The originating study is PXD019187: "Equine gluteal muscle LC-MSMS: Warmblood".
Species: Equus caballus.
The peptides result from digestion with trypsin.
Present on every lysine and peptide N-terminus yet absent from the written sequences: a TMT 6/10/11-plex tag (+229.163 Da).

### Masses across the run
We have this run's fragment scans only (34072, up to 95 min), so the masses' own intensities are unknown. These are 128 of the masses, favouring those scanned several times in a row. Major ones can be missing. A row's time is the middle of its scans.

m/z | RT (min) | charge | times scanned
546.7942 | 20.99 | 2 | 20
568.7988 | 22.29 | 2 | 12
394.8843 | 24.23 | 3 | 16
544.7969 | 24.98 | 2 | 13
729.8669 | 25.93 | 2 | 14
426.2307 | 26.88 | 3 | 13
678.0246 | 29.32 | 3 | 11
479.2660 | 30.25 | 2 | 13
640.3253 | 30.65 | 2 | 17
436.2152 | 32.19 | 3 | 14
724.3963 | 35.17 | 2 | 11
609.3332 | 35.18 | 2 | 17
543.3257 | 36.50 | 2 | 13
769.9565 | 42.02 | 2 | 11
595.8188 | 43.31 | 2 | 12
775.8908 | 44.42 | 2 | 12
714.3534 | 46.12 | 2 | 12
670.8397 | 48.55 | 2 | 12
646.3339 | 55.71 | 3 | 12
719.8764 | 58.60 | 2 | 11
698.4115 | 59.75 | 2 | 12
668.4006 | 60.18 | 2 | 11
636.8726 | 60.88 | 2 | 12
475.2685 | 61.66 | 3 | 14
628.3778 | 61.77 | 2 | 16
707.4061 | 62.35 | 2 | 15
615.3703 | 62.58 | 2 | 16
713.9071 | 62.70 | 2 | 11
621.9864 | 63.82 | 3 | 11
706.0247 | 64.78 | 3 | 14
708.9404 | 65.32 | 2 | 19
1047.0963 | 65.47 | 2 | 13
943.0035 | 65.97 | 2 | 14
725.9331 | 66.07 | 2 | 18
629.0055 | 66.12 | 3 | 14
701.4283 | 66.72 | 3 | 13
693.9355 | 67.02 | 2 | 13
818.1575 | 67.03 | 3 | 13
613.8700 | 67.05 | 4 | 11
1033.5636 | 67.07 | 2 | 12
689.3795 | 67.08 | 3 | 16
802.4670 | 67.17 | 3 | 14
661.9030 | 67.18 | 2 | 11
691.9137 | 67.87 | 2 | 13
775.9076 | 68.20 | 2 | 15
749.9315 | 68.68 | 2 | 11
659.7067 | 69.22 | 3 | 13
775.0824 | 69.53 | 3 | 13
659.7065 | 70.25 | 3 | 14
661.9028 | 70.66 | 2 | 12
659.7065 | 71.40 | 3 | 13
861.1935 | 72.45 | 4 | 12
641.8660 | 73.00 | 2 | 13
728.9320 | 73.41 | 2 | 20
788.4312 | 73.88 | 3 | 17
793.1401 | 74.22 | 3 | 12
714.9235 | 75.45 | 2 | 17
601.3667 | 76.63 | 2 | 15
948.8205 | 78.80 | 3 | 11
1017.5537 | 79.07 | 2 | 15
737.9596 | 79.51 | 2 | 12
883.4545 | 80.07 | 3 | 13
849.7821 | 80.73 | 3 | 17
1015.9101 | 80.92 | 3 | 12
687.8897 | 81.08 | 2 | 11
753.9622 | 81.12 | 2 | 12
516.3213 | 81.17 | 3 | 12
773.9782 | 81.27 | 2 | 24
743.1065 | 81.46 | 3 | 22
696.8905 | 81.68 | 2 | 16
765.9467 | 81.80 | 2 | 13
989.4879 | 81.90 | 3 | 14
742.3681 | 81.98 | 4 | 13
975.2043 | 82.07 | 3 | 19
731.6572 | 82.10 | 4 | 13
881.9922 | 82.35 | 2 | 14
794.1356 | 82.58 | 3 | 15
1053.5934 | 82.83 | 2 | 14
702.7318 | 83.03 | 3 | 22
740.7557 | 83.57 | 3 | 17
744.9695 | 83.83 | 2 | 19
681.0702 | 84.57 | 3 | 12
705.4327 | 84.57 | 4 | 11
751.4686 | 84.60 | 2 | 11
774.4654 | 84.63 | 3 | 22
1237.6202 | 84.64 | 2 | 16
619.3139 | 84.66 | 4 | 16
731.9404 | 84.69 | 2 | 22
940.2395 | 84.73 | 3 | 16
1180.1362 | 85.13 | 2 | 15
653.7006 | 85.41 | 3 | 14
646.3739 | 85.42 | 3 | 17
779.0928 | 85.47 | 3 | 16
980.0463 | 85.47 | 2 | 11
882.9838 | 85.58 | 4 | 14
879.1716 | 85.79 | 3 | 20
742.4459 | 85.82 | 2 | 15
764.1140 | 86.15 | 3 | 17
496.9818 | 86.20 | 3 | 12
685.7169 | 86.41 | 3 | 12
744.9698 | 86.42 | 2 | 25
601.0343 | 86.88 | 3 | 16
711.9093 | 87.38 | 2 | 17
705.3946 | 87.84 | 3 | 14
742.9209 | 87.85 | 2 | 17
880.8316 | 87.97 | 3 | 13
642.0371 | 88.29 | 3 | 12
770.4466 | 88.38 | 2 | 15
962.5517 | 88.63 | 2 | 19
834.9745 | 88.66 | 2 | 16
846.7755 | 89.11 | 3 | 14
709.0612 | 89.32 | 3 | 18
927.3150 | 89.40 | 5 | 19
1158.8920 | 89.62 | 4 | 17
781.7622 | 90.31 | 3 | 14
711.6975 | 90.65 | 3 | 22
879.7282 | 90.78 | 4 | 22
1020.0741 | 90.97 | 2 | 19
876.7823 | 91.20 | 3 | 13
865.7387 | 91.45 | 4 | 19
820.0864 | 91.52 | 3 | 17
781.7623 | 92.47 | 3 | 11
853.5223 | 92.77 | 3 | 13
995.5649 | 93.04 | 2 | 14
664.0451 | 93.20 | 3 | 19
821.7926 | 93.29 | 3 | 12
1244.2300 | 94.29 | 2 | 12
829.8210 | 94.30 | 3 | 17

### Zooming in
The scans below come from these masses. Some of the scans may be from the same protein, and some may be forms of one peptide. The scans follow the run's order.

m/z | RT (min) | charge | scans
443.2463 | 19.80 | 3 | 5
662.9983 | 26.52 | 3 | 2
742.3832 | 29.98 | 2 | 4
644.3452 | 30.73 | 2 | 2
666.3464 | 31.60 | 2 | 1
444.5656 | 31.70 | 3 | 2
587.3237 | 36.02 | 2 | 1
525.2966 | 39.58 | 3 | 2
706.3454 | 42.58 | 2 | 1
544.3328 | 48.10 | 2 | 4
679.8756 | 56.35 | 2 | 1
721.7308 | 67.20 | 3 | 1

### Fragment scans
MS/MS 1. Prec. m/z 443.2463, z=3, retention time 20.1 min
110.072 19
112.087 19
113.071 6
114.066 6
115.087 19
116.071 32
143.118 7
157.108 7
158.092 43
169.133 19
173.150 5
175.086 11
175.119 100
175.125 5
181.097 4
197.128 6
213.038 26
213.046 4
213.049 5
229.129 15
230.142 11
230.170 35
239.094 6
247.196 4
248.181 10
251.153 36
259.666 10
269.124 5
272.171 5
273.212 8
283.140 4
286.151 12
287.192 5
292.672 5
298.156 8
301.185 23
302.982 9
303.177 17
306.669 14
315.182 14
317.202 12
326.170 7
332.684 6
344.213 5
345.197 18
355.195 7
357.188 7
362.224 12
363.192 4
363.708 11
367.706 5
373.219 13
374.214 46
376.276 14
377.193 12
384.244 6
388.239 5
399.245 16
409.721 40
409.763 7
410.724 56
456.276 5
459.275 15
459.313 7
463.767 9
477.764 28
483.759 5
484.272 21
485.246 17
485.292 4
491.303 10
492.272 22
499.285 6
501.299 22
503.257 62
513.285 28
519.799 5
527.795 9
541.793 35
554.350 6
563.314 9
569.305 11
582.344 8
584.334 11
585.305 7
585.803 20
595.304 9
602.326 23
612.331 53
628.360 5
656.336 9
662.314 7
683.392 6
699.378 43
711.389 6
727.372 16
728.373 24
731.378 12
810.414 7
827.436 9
Putative peptide: DRQPVEAGAR
P(correct): 99%
From: Obscurin (OBSCN, A0A9L0SKN7)
Marked peaks:
112.09 → imm. R-NH3
157.11 → y1-H2O
158.09 → y1-NH3
169.13 → internal PV-CO
175.12 → y1
197.13 → internal PV
229.13 → y2-NH3
230.17 → cleaved tag
251.15 → b2^2
286.15 → y3-NH3
303.18 → y3
306.67 → b3-NH3^2
315.18 → b3^2
317.20 → a1
326.17 → internal PVE
345.20 → b1
355.20 → b4-NH3^2
357.19 → y4-NH3
363.71 → b4^2
374.21 → y4
477.76 → b6^2
483.76 → y9-NH3^2
484.27 → b2-NH3
485.25 → y5-H2O
492.27 → y9^2
501.30 → b2
503.26 → y5
513.29 → b7^2
541.79 → b8^2
602.33 → y6
612.33 → b3-NH3
699.38 → y7
810.41 → y8-NH3
827.44 → y8

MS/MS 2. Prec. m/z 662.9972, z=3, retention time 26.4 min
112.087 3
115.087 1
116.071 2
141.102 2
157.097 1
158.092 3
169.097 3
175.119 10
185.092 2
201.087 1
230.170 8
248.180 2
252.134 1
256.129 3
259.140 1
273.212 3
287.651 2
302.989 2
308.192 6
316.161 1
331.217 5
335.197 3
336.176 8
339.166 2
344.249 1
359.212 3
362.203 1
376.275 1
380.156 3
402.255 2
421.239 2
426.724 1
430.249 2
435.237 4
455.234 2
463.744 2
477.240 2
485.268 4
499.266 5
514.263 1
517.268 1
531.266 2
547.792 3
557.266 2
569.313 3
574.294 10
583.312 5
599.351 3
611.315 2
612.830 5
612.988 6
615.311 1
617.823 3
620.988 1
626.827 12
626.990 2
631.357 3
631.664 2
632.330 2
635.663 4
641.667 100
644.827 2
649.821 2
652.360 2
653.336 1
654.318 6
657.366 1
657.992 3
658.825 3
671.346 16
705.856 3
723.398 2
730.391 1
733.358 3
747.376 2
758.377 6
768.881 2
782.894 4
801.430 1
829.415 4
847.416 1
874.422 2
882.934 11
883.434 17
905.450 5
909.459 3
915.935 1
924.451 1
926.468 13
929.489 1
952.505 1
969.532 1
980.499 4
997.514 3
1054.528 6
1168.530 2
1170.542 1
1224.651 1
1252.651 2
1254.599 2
Putative peptide: EAM[Oxidation]RAEGAPASPPGSGTR
P(correct): 99%
From: Obscurin (OBSCN, A0A9L0SKN7)
Marked peaks:
112.09 → imm. R-NH3
158.09 → y1-NH3
175.12 → y1
230.17 → cleaved tag
252.13 → internal PPG
256.13 → internal PAS
259.14 → y2-NH3
287.65 → y6^2
316.16 → y3-NH3
331.22 → a1
336.18 → y7^2
339.17 → internal SPPG
359.21 → b1
402.26 → a2
430.25 → b2
477.24 → y5
531.27 → b8^2
557.27 → y6-NH3
574.29 → y6
615.31 → b10^2
641.67 → prec-CH4SO^3
649.82 → b11-H2O^2
653.34 → y7-H2O
654.32 → y7-NH3
658.83 → b11^2
671.35 → y7
705.86 → y15^2
758.38 → y8
829.42 → y9
847.42 → b16-H2O^2
926.47 → y10
997.51 → y11
1054.53 → y12
1252.65 → b11-CH4SO
1254.60 → y14

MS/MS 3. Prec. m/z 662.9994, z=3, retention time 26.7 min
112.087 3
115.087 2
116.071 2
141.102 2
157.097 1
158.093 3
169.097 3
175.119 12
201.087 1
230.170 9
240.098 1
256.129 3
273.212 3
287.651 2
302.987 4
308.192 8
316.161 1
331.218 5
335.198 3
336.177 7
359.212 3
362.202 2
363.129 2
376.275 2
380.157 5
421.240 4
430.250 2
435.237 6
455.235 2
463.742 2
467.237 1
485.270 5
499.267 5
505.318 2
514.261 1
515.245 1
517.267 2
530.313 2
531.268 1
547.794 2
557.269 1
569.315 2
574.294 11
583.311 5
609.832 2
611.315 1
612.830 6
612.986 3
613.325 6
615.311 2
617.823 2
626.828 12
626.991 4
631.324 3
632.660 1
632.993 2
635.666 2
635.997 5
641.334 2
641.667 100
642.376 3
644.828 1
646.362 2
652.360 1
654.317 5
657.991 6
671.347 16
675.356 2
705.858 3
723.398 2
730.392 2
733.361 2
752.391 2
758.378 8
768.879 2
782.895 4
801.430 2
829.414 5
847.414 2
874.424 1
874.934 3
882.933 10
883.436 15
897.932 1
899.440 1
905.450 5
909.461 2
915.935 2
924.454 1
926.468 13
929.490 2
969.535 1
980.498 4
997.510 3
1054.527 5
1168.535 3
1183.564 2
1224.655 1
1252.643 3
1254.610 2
Same precursor as scan 2 and at about the same time. Shared peaks include scan 2's y7^2, y8, y9, y10, y11, y12, y14 and y15^2.
Putative peptide: EAM[Oxidation]RAEGAPASPPGSGTR
P(correct): 99%
From: Obscurin (OBSCN, A0A9L0SKN7)
Marked peaks:
112.09 → imm. R-NH3
158.09 → y1-NH3
175.12 → y1
230.17 → cleaved tag
256.13 → internal PAS
287.65 → y6^2
316.16 → y3-NH3
331.22 → a1
336.18 → y7^2
359.21 → b1
430.25 → b2
463.74 → y10^2
467.24 → b6^2
531.27 → b8^2
557.27 → y6-NH3
574.29 → y6
615.31 → b10^2
641.67 → prec-CH4SO^3
654.32 → y7-NH3
671.35 → y7
705.86 → y15^2
758.38 → y8
829.41 → y9
847.41 → b16-H2O^2
897.93 → b17-H2O^2
926.47 → y10
997.51 → y11
1054.53 → y12
1183.56 → y13
1252.64 → b11-CH4SO
1254.61 → y14

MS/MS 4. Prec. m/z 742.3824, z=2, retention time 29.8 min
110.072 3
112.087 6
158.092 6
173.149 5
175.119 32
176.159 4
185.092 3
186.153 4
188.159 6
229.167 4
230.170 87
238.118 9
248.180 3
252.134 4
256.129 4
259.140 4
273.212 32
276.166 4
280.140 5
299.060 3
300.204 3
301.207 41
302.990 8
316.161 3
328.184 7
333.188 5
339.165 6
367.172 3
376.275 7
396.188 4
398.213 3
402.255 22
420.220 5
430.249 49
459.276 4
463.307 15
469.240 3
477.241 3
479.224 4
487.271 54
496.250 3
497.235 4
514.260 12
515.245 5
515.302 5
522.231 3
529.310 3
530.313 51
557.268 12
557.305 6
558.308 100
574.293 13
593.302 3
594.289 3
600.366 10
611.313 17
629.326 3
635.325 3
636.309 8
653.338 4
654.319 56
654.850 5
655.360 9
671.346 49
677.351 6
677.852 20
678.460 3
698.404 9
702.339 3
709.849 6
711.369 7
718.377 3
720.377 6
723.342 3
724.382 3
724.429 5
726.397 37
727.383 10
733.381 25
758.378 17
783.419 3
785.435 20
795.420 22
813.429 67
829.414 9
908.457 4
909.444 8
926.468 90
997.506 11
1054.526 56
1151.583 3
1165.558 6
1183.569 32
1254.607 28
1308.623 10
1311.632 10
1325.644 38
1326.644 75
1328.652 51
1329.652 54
Against scan 2, this peptide measures about 503.22 Da lighter. The peaks in common include that scan's y5, y6, y7, y8, y9, y10, y11 and y12.
Putative peptide: AEGAPASPPGSGTR
P(correct): 99%
From: Obscurin (OBSCN, A0A9L0SKN7)
Marked peaks:
112.09 → imm. R-NH3
158.09 → y1-NH3
175.12 → y1
185.09 → internal SP
230.17 → cleaved tag
238.12 → internal PAS-H2O
252.13 → internal PPG
256.13 → internal PAS
259.14 → y2-NH3
273.21 → a1
276.17 → y2
301.21 → b1
316.16 → y3-NH3
333.19 → y3
339.17 → internal SPPG
396.19 → internal PPGSG
402.26 → a2
420.22 → y4
430.25 → b2
459.28 → a3
477.24 → y5
487.27 → b3
497.24 → internal PPGSGT
530.31 → a4
557.27 → y6-NH3
558.31 → b4
574.29 → y6
653.34 → y7-H2O
654.32 → y7-NH3
655.36 → b5
671.35 → y7
698.40 → a6
726.40 → b6
733.38 → prec-H2O^2
758.38 → y8
785.44 → a7
795.42 → b7-H2O
813.43 → b7
829.41 → y9
908.46 → y10-H2O
909.44 → y10-NH3
926.47 → y10
997.51 → y11
1054.53 → y12
1151.58 → b11
1165.56 → y13-H2O
1183.57 → y13

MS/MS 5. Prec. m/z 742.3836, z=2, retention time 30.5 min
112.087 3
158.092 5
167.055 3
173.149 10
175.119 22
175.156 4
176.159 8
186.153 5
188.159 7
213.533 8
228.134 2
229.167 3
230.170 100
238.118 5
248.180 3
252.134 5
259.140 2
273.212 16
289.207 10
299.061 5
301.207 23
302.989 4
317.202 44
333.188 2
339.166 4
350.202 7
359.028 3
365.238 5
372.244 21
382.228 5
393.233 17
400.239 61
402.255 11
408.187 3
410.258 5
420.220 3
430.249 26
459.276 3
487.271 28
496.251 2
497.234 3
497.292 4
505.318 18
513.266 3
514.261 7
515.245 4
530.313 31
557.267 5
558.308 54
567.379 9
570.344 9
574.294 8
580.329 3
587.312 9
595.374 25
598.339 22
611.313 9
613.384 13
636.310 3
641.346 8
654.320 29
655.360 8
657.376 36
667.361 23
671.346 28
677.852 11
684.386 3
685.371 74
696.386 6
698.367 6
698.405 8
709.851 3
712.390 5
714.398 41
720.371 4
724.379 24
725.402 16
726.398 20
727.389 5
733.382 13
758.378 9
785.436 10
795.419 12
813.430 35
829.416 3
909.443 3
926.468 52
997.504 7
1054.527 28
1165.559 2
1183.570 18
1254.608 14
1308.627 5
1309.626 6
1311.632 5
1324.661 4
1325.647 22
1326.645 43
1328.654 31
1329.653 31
Same precursor as scan 4. The peaks in common include scan 4's y6, y7, y8, y9, y10, y11, y12 and y13.
Putative peptide: AEGAPASPPGSGTR
P(correct): 99%
From: Obscurin (OBSCN, A0A9L0SKN7)
Marked peaks:
112.09 → imm. R-NH3
158.09 → y1-NH3
175.12 → y1
230.17 → cleaved tag
252.13 → internal PPG
259.14 → y2-NH3
273.21 → a1
301.21 → b1
333.19 → y3
339.17 → internal SPPG
402.26 → a2
420.22 → y4
430.25 → b2
459.28 → a3
487.27 → b3
497.23 → internal PPGSGT
530.31 → a4
557.27 → y6-NH3
558.31 → b4
574.29 → y6
654.32 → y7-NH3
655.36 → b5
671.35 → y7
698.41 → a6
726.40 → b6
733.38 → prec-H2O^2
758.38 → y8
785.44 → a7
795.42 → b7-H2O
813.43 → b7
829.42 → y9
909.44 → y10-NH3
926.47 → y10
997.50 → y11
1054.53 → y12
1165.56 → y13-H2O
1183.57 → y13

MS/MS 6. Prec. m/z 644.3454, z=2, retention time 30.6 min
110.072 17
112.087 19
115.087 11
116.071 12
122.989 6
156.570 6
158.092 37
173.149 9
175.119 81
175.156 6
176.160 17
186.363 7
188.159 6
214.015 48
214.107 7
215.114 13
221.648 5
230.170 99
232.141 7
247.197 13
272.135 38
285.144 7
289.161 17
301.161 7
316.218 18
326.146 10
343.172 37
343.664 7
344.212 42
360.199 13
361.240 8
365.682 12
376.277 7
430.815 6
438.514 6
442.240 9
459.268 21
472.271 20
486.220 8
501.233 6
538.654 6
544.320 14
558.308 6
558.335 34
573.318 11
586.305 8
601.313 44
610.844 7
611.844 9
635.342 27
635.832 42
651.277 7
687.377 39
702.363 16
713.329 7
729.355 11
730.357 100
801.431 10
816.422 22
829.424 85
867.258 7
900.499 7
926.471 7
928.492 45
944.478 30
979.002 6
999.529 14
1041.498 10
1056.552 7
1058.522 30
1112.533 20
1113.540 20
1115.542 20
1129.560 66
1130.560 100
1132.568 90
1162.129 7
Putative peptide: NQEEVVAGGR
P(correct): 99%
From: Obscurin (OBSCN, A0A9L0SKN7)
Marked peaks:
112.09 → imm. R-NH3
158.09 → y1-NH3
175.12 → y1
215.11 → y2-NH3
230.17 → cleaved tag
232.14 → y2
272.14 → y3-NH3
289.16 → y3
316.22 → a1
343.17 → y4-NH3
344.21 → b1
360.20 → y4
442.24 → y5-NH3
459.27 → y5
472.27 → b2
486.22 → internal QEEV
558.34 → y6
573.32 → a3
601.31 → b3
635.34 → prec-H2O^2
635.83 → prec-NH3^2
687.38 → y7
702.36 → a4
713.33 → b4-NH3
730.36 → b4
801.43 → a5
816.42 → y8
829.42 → b5
900.50 → a6
926.47 → y9-H2O
928.49 → b6
944.48 → y9
999.53 → b7
1056.55 → b8

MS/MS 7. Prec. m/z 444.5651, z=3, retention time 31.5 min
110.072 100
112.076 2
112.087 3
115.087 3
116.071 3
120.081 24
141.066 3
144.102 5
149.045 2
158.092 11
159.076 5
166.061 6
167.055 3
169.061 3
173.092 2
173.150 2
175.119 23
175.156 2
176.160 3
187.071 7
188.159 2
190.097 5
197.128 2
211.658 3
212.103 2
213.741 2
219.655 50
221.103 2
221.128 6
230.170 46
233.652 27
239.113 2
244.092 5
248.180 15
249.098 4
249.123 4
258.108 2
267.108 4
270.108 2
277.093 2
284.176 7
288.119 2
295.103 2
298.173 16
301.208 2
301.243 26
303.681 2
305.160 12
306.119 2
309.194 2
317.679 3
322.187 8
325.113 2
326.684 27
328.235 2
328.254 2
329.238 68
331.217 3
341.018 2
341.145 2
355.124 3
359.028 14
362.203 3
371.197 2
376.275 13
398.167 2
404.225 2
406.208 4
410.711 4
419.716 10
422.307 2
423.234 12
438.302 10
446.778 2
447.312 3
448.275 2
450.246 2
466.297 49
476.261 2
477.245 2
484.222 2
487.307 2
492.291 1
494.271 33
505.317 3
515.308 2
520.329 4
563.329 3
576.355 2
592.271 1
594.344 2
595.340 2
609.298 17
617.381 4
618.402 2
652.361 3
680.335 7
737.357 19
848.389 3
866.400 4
Putative peptide: VHEGADATFR
P(correct): 99%
From: Obscurin (OBSCN, A0A9L0SKN7)
Marked peaks:
110.07 → imm. H
112.09 → imm. R-NH3
120.08 → imm. F
158.09 → y1-NH3
159.08 → internal EG-CO
169.06 → internal EG-H2O
173.09 → internal AT
175.12 → y1
187.07 → internal EG
221.13 → internal TF-CO
230.17 → cleaved tag
233.65 → b2^2
239.11 → internal HE-CO
244.09 → internal GAD
249.10 → internal HE-H2O
249.12 → internal TF
258.11 → internal EGA
267.11 → internal HE
270.11 → internal DAT-H2O
288.12 → internal DAT
298.17 → b3^2
301.24 → a1
305.16 → y2-NH3
317.68 → b4-H2O^2
322.19 → y2
326.68 → b4^2
329.24 → b1
362.20 → b5^2
406.21 → y3-NH3
410.71 → b6-H2O^2
419.72 → b6^2
423.23 → y3
438.30 → a2
466.30 → b2
476.26 → y4-H2O
477.25 → y4-NH3
494.27 → y4
592.27 → y5-NH3
595.34 → b3
609.30 → y5
652.36 → b4
680.34 → y6
737.36 → y7
848.39 → y8-H2O
866.40 → y8

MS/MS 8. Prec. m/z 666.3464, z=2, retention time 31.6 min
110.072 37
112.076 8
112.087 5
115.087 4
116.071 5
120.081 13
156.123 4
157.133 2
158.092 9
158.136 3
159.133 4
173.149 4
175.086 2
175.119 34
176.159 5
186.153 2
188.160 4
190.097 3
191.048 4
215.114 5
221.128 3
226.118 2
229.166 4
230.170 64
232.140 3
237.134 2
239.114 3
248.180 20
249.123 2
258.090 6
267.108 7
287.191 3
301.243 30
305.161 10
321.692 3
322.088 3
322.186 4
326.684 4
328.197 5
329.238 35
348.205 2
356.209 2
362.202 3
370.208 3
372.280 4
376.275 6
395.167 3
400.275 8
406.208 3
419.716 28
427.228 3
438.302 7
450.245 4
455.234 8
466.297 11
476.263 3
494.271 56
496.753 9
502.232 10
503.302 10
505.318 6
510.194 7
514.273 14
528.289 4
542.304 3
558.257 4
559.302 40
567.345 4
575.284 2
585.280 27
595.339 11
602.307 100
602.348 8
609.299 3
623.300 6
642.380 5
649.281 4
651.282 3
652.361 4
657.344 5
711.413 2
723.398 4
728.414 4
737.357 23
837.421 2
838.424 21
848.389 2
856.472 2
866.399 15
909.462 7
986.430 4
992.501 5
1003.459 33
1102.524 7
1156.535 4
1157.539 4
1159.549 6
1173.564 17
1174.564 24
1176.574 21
Same neutral mass as scan 7, in a different charge state and at about the same time. Recurring here: that scan's b5^2, b6^2, y1, y2, y4, y5, y7 and y8.
Putative peptide: VHEGADATFR
P(correct): 99%
From: Obscurin (OBSCN, A0A9L0SKN7)
Marked peaks:
110.07 → imm. H
112.09 → imm. R-NH3
120.08 → imm. F
158.09 → y1-NH3
175.12 → y1
221.13 → internal TF-CO
230.17 → cleaved tag
239.11 → internal HE-CO
249.12 → internal TF
267.11 → internal HE
301.24 → a1
305.16 → y2-NH3
322.19 → y2
329.24 → b1
362.20 → b5^2
395.17 → internal HEGA
406.21 → y3-NH3
419.72 → b6^2
438.30 → a2
455.23 → b7^2
466.30 → b2
476.26 → y4-H2O
494.27 → y4
496.75 → b8-H2O^2
502.23 → y9^2
567.35 → a3
595.34 → b3
609.30 → y5
652.36 → b4
657.34 → prec-H2O^2
723.40 → b5
737.36 → y7
838.42 → b6
848.39 → y8-H2O
866.40 → y8
909.46 → b7
986.43 → y9-NH3
992.50 → b8-H2O
1003.46 → y9

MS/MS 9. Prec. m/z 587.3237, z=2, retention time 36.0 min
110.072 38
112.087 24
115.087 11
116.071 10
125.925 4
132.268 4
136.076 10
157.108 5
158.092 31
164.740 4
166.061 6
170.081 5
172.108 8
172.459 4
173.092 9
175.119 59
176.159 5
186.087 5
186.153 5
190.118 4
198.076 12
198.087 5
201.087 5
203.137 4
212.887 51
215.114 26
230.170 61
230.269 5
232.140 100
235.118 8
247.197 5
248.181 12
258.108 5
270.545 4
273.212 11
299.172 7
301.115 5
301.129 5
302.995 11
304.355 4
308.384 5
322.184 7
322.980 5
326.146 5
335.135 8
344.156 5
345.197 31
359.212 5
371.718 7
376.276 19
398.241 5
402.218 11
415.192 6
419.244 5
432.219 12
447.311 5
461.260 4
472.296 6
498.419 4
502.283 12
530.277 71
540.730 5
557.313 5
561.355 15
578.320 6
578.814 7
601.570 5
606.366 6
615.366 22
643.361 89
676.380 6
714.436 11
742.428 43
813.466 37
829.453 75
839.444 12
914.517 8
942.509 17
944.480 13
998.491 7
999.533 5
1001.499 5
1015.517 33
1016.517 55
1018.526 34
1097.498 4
Putative peptide: DGQLVAEGR
P(correct): 99%
From: Obscurin (OBSCN, A0A9L0SKN7)
Marked peaks:
112.09 → imm. R-NH3
157.11 → y1-H2O
158.09 → y1-NH3
173.09 → internal AE-CO
175.12 → y1
186.09 → internal GQ
201.09 → internal AE
215.11 → y2-NH3
230.17 → cleaved tag
232.14 → y2
258.11 → internal AEG
299.17 → internal GQL
344.16 → y3-NH3
345.20 → b1
398.24 → internal GQLV
402.22 → b2
415.19 → y4-NH3
432.22 → y4
502.28 → a3
530.28 → b3
578.32 → prec-H2O^2
578.81 → prec-NH3^2
615.37 → a4
643.36 → b4
714.44 → a5
742.43 → b5
813.47 → b6
829.45 → y8
914.52 → a7
942.51 → b7
999.53 → b8

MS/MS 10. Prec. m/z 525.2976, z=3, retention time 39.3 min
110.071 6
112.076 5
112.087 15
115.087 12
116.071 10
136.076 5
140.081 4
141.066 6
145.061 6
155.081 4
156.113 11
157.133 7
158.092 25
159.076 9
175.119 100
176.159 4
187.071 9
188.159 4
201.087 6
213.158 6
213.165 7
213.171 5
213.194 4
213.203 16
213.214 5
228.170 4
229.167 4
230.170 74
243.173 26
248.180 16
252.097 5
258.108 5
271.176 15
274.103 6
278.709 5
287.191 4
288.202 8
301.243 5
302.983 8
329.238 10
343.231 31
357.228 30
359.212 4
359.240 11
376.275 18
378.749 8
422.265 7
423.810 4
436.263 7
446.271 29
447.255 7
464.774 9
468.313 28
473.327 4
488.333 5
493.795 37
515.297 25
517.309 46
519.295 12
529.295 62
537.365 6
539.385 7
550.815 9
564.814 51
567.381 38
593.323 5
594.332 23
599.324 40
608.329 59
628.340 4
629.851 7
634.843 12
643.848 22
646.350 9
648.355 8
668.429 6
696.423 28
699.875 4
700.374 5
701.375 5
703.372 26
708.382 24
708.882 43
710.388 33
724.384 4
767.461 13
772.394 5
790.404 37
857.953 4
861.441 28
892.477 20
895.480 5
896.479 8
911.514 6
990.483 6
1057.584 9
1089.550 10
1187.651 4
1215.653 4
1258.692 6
Putative peptide: VRVEASGEASALR
P(correct): 99%
From: Obscurin (OBSCN, A0A9L0SKN7)
Marked peaks:
112.09 → imm. R-NH3
141.07 → internal AS-H2O
145.06 → internal SG
158.09 → y1-NH3
159.08 → internal AS
175.12 → y1
187.07 → internal GE
201.09 → internal EA
230.17 → cleaved tag
243.17 → b2^2
258.11 → internal GEA
271.18 → y2-NH3
274.10 → internal SGE
288.20 → y2
301.24 → a1
329.24 → b1
357.23 → b4^2
359.24 → y3
436.26 → b6^2
446.27 → y4
464.77 → b7^2
468.31 → b2-NH3
517.31 → y5
519.30 → prec-H2O^3
529.30 → b8^2
564.81 → b9^2
567.38 → b3-NH3
599.32 → b10-H2O^2
608.33 → b10^2
628.34 → y6-H2O
634.84 → b11-H2O^2
643.85 → b11^2
646.35 → y6
696.42 → b4-NH3
703.37 → y7
767.46 → b5-NH3
772.39 → y8-H2O
790.40 → y8
861.44 → y9
911.51 → b7-NH3
990.48 → y10
1057.58 → b8
1089.55 → y11
1187.65 → a10
1215.65 → b10

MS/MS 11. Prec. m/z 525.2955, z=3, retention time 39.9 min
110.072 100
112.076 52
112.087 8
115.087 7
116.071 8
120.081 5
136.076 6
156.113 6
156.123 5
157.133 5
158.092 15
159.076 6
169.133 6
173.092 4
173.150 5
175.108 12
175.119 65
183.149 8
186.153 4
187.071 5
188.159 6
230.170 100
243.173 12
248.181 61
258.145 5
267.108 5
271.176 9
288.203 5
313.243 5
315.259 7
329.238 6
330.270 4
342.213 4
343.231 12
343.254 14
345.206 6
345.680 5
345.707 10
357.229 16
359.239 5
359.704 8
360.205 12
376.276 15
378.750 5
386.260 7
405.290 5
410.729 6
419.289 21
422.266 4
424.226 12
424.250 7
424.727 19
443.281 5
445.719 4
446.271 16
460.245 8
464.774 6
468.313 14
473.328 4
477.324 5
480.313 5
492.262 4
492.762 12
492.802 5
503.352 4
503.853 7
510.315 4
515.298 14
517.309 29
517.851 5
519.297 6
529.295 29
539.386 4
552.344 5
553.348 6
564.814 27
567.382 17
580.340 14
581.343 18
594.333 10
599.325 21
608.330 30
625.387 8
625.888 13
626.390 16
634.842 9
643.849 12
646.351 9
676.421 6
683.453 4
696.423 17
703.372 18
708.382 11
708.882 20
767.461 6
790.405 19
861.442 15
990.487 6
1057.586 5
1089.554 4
Same precursor as scan 10. The peaks in common include scan 10's y4, y5, y6, y7, y8, y9, y10 and y11.
Putative peptide: VRVEASGEASALR
P(correct): 99%
From: Obscurin (OBSCN, A0A9L0SKN7)
Marked peaks:
112.09 → imm. R-NH3
158.09 → y1-NH3
175.12 → y1
230.17 → cleaved tag
243.17 → b2^2
271.18 → y2-NH3
288.20 → y2
329.24 → b1
342.21 → y3-NH3
357.23 → b4^2
359.24 → y3
446.27 → y4
464.77 → b7^2
468.31 → b2-NH3
517.31 → y5
519.30 → prec-H2O^3
529.30 → b8^2
564.81 → b9^2
567.38 → b3-NH3
599.33 → b10-H2O^2
608.33 → b10^2
634.84 → b11-H2O^2
643.85 → b11^2
646.35 → y6
696.42 → b4-NH3
703.37 → y7
767.46 → b5-NH3
790.41 → y8
861.44 → y9
990.49 → y10
1057.59 → b8
1089.55 → y11

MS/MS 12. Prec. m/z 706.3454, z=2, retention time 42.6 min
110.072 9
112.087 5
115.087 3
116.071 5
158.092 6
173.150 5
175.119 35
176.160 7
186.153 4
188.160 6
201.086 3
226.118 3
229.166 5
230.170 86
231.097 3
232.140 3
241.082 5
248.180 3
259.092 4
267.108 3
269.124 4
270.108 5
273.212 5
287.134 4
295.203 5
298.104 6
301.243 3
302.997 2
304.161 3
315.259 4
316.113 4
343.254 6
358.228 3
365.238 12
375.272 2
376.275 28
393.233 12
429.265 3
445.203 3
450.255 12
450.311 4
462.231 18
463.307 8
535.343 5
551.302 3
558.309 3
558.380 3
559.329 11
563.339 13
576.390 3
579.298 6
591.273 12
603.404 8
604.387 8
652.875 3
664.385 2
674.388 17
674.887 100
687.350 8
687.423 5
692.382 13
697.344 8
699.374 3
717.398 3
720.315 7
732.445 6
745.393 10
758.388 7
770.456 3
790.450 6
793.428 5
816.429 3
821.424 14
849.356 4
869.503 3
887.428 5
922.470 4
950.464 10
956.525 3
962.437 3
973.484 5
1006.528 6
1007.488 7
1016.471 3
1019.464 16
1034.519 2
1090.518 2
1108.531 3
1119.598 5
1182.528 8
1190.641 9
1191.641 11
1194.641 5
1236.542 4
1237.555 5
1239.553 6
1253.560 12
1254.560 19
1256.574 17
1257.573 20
Putative peptide: YGIEEEGTER
P(correct): 99%
From: Obscurin (OBSCN, A0A9L0SKN7)
Marked peaks:
112.09 → imm. R-NH3
158.09 → y1-NH3
175.12 → y1
230.17 → cleaved tag
287.13 → y2-NH3
298.10 → internal EEG-H2O
304.16 → y2
316.11 → internal EEG
365.24 → a1
393.23 → b1
445.20 → y4-NH3
450.26 → b2
462.23 → y4
535.34 → a3
563.34 → b3
591.27 → y5
664.39 → a4
692.38 → b4
697.34 → prec-H2O^2
720.32 → y6
793.43 → a5
821.42 → b5
849.36 → y7
922.47 → a6
950.46 → b6
962.44 → y8
1007.49 → b7
1019.46 → y9
1090.52 → b8-H2O
1108.53 → b8

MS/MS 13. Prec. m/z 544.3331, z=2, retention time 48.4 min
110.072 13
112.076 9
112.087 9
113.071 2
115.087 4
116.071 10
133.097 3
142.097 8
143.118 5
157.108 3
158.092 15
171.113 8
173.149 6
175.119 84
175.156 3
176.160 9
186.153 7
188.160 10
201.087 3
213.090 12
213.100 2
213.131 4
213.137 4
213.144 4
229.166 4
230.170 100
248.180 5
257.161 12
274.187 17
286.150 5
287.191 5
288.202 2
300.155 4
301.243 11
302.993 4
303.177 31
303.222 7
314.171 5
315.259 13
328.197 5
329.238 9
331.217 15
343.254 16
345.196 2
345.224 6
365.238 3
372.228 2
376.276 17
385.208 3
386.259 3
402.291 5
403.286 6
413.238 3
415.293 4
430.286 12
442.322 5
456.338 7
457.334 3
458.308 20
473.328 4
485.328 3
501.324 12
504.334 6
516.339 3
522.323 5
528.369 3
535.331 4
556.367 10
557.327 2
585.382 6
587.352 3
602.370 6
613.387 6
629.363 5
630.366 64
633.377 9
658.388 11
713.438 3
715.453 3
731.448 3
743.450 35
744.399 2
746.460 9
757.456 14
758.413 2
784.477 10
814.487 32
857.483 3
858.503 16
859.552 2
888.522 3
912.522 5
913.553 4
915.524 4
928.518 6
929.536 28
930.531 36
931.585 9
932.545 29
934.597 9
Putative peptide: TVAELAVR
P(correct): 99%
From: Obscurin (OBSCN, A0A9L0SKN7)
Marked peaks:
112.09 → imm. R-NH3
157.11 → y1-H2O
158.09 → y1-NH3
175.12 → y1
230.17 → cleaved tag
257.16 → y2-NH3
274.19 → y2
300.16 → internal VAE
303.22 → a1
314.17 → internal AEL
328.20 → y3-NH3
331.22 → b1
345.22 → y3
385.21 → internal AELA
402.29 → a2
413.24 → internal VAEL
430.29 → b2
458.31 → y4
473.33 → a3
501.32 → b3
535.33 → prec-H2O^2
587.35 → y5
602.37 → a4
630.37 → b4
658.39 → y6
715.45 → a5
743.45 → b5
757.46 → y7
814.49 → b6
913.55 → b7

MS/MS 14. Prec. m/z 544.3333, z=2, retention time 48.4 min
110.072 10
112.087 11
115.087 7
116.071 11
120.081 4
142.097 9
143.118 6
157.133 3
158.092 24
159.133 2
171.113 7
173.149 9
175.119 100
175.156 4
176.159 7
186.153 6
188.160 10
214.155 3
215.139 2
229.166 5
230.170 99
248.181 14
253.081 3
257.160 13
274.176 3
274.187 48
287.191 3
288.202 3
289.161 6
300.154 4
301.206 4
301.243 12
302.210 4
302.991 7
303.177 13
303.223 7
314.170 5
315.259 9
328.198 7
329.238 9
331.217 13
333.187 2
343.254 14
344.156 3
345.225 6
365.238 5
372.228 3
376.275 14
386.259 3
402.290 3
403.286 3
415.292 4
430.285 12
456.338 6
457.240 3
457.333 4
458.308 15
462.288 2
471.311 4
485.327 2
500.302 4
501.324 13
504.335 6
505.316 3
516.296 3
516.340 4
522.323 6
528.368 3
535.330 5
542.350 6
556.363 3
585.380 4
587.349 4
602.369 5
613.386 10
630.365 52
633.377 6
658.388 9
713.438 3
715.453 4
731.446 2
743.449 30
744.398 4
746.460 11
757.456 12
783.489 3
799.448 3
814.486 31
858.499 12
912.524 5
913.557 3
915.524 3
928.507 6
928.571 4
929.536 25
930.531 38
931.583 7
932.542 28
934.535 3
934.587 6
Same precursor as scan 13 and at about the same time. The peaks in common include that scan's b7, y1, y2, y3, y4, y5, y6 and y7.
Putative peptide: TVAELAVR
P(correct): 99%
From: Obscurin (OBSCN, A0A9L0SKN7)
Marked peaks:
112.09 → imm. R-NH3
158.09 → y1-NH3
175.12 → y1
230.17 → cleaved tag
257.16 → y2-NH3
274.19 → y2
300.15 → internal VAE
303.22 → a1
314.17 → internal AEL
328.20 → y3-NH3
331.22 → b1
345.23 → y3
402.29 → a2
430.29 → b2
458.31 → y4
501.32 → b3
535.33 → prec-H2O^2
587.35 → y5
602.37 → a4
630.37 → b4
658.39 → y6
715.45 → a5
743.45 → b5
757.46 → y7
814.49 → b6
913.56 → b7

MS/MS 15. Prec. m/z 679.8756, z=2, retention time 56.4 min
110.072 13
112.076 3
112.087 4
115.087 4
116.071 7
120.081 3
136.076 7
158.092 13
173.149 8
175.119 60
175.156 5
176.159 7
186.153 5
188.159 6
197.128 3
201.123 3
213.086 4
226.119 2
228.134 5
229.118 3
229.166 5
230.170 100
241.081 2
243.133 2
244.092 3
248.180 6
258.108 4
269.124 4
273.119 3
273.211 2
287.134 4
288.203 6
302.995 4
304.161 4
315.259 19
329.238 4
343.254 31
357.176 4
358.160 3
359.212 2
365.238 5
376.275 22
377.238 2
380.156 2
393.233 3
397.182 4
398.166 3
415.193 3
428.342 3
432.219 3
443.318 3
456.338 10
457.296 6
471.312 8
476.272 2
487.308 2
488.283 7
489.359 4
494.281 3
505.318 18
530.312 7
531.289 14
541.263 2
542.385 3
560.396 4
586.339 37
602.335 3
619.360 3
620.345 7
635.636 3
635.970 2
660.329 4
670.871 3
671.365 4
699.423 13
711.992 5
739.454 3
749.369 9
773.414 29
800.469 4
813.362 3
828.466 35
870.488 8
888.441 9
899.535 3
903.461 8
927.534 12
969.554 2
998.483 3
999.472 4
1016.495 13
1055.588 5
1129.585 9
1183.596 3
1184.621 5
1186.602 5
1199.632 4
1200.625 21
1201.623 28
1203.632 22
Putative peptide: LQDLEVQER
P(correct): 99%
From: Obscurin (OBSCN, A0A9L0SKN7)
Marked peaks:
112.09 → imm. R-NH3
158.09 → y1-NH3
175.12 → y1
230.17 → cleaved tag
287.13 → y2-NH3
304.16 → y2
315.26 → a1
343.25 → b1
357.18 → internal QDL
358.16 → internal DLE
415.19 → y3-NH3
432.22 → y3
443.32 → a2
471.31 → b2
531.29 → y4
586.34 → b3
660.33 → y5
670.87 → prec-H2O^2
671.37 → prec-NH3^2
699.42 → b4
773.41 → y6
800.47 → a5
828.47 → b5
888.44 → y7
899.54 → a6
927.53 → b6
998.48 → y8-H2O
999.47 → y8-NH3
1016.50 → y8
1055.59 → b7

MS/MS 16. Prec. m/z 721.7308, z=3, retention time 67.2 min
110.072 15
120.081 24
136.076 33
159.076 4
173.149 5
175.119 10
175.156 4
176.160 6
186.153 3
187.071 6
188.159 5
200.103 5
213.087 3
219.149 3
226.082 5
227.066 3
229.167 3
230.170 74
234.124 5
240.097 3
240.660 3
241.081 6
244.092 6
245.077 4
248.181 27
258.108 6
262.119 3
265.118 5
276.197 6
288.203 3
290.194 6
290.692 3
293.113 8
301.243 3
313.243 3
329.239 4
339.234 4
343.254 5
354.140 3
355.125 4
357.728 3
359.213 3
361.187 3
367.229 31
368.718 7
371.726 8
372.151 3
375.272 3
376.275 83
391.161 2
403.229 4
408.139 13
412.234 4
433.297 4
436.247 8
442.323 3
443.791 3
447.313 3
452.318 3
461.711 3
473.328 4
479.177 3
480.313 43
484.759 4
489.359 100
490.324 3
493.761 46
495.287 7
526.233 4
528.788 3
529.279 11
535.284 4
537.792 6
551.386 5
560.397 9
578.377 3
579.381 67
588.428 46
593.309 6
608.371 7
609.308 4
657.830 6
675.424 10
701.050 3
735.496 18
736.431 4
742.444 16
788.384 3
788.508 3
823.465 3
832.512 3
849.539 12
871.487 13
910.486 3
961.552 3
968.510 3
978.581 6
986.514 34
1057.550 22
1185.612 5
Putative peptide: HLVYEDAQENFVLK
P(correct): 99%
From: Obscurin (OBSCN, A0A9L0SKN7)
Marked peaks:
110.07 → imm. H
120.08 → imm. F
136.08 → imm. Y
159.08 → internal DA-CO
187.07 → internal DA
200.10 → internal AQ
226.08 → internal EN-H2O
227.07 → internal ED-H2O
230.17 → cleaved tag
234.12 → internal NF-CO
240.10 → internal QE-H2O
240.66 → b2^2
244.09 → internal EN
245.08 → internal ED
258.11 → internal QE
262.12 → internal NF
265.12 → internal YE-CO
290.19 → b3^2
293.11 → internal YE
339.23 → a1
354.14 → internal QEN-H2O
361.19 → internal NFV
367.23 → b1
371.73 → b4^2
372.15 → internal QEN
376.28 → y1
391.16 → internal ENF
408.14 → internal YED
436.25 → b5^2
452.32 → a2
479.18 → internal YEDA
480.31 → b2
484.76 → b6-H2O^2
489.36 → y2
493.76 → b6^2
529.28 → b7^2
551.39 → a3
579.38 → b3
588.43 → y3
593.31 → b8^2
657.83 → b9^2
735.50 → y4
742.44 → b4
788.38 → b11^2
832.51 → y5-NH3
849.54 → y5
871.49 → b5
961.55 → y6-NH3
968.51 → b6-H2O
978.58 → y6
986.51 → b6
1057.55 → b7
1185.61 → b8

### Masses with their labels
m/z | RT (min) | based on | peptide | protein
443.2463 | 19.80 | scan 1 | DRQPVEAGAR | OBSCN
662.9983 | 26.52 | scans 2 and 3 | EAM[Oxidation]RAEGAPASPPGSGTR | OBSCN
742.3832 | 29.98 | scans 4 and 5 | AEGAPASPPGSGTR | OBSCN
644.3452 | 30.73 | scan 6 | NQEEVVAGGR | OBSCN
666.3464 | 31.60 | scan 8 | VHEGADATFR | OBSCN
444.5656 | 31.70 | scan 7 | VHEGADATFR | OBSCN
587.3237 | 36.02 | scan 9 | DGQLVAEGR | OBSCN
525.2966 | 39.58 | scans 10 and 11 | VRVEASGEASALR | OBSCN
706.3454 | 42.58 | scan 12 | YGIEEEGTER | OBSCN
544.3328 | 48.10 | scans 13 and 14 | TVAELAVR | OBSCN
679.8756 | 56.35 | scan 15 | LQDLEVQER | OBSCN
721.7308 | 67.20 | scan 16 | HLVYEDAQENFVLK | OBSCN

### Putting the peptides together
- Scans 1, 2, 3, 4, 5, 6, 7, 8, 9, 10, 11, 12, 13, 14, 15 and 16: 11 peptides of Obscurin (OBSCN, A0A9L0SKN7). These scans cover residues 45-54, 120-129, 157-169, 226-243, 272-280, 282-295, 337-345, 376-385, 410-417 and 454-463 of its 8981 residues.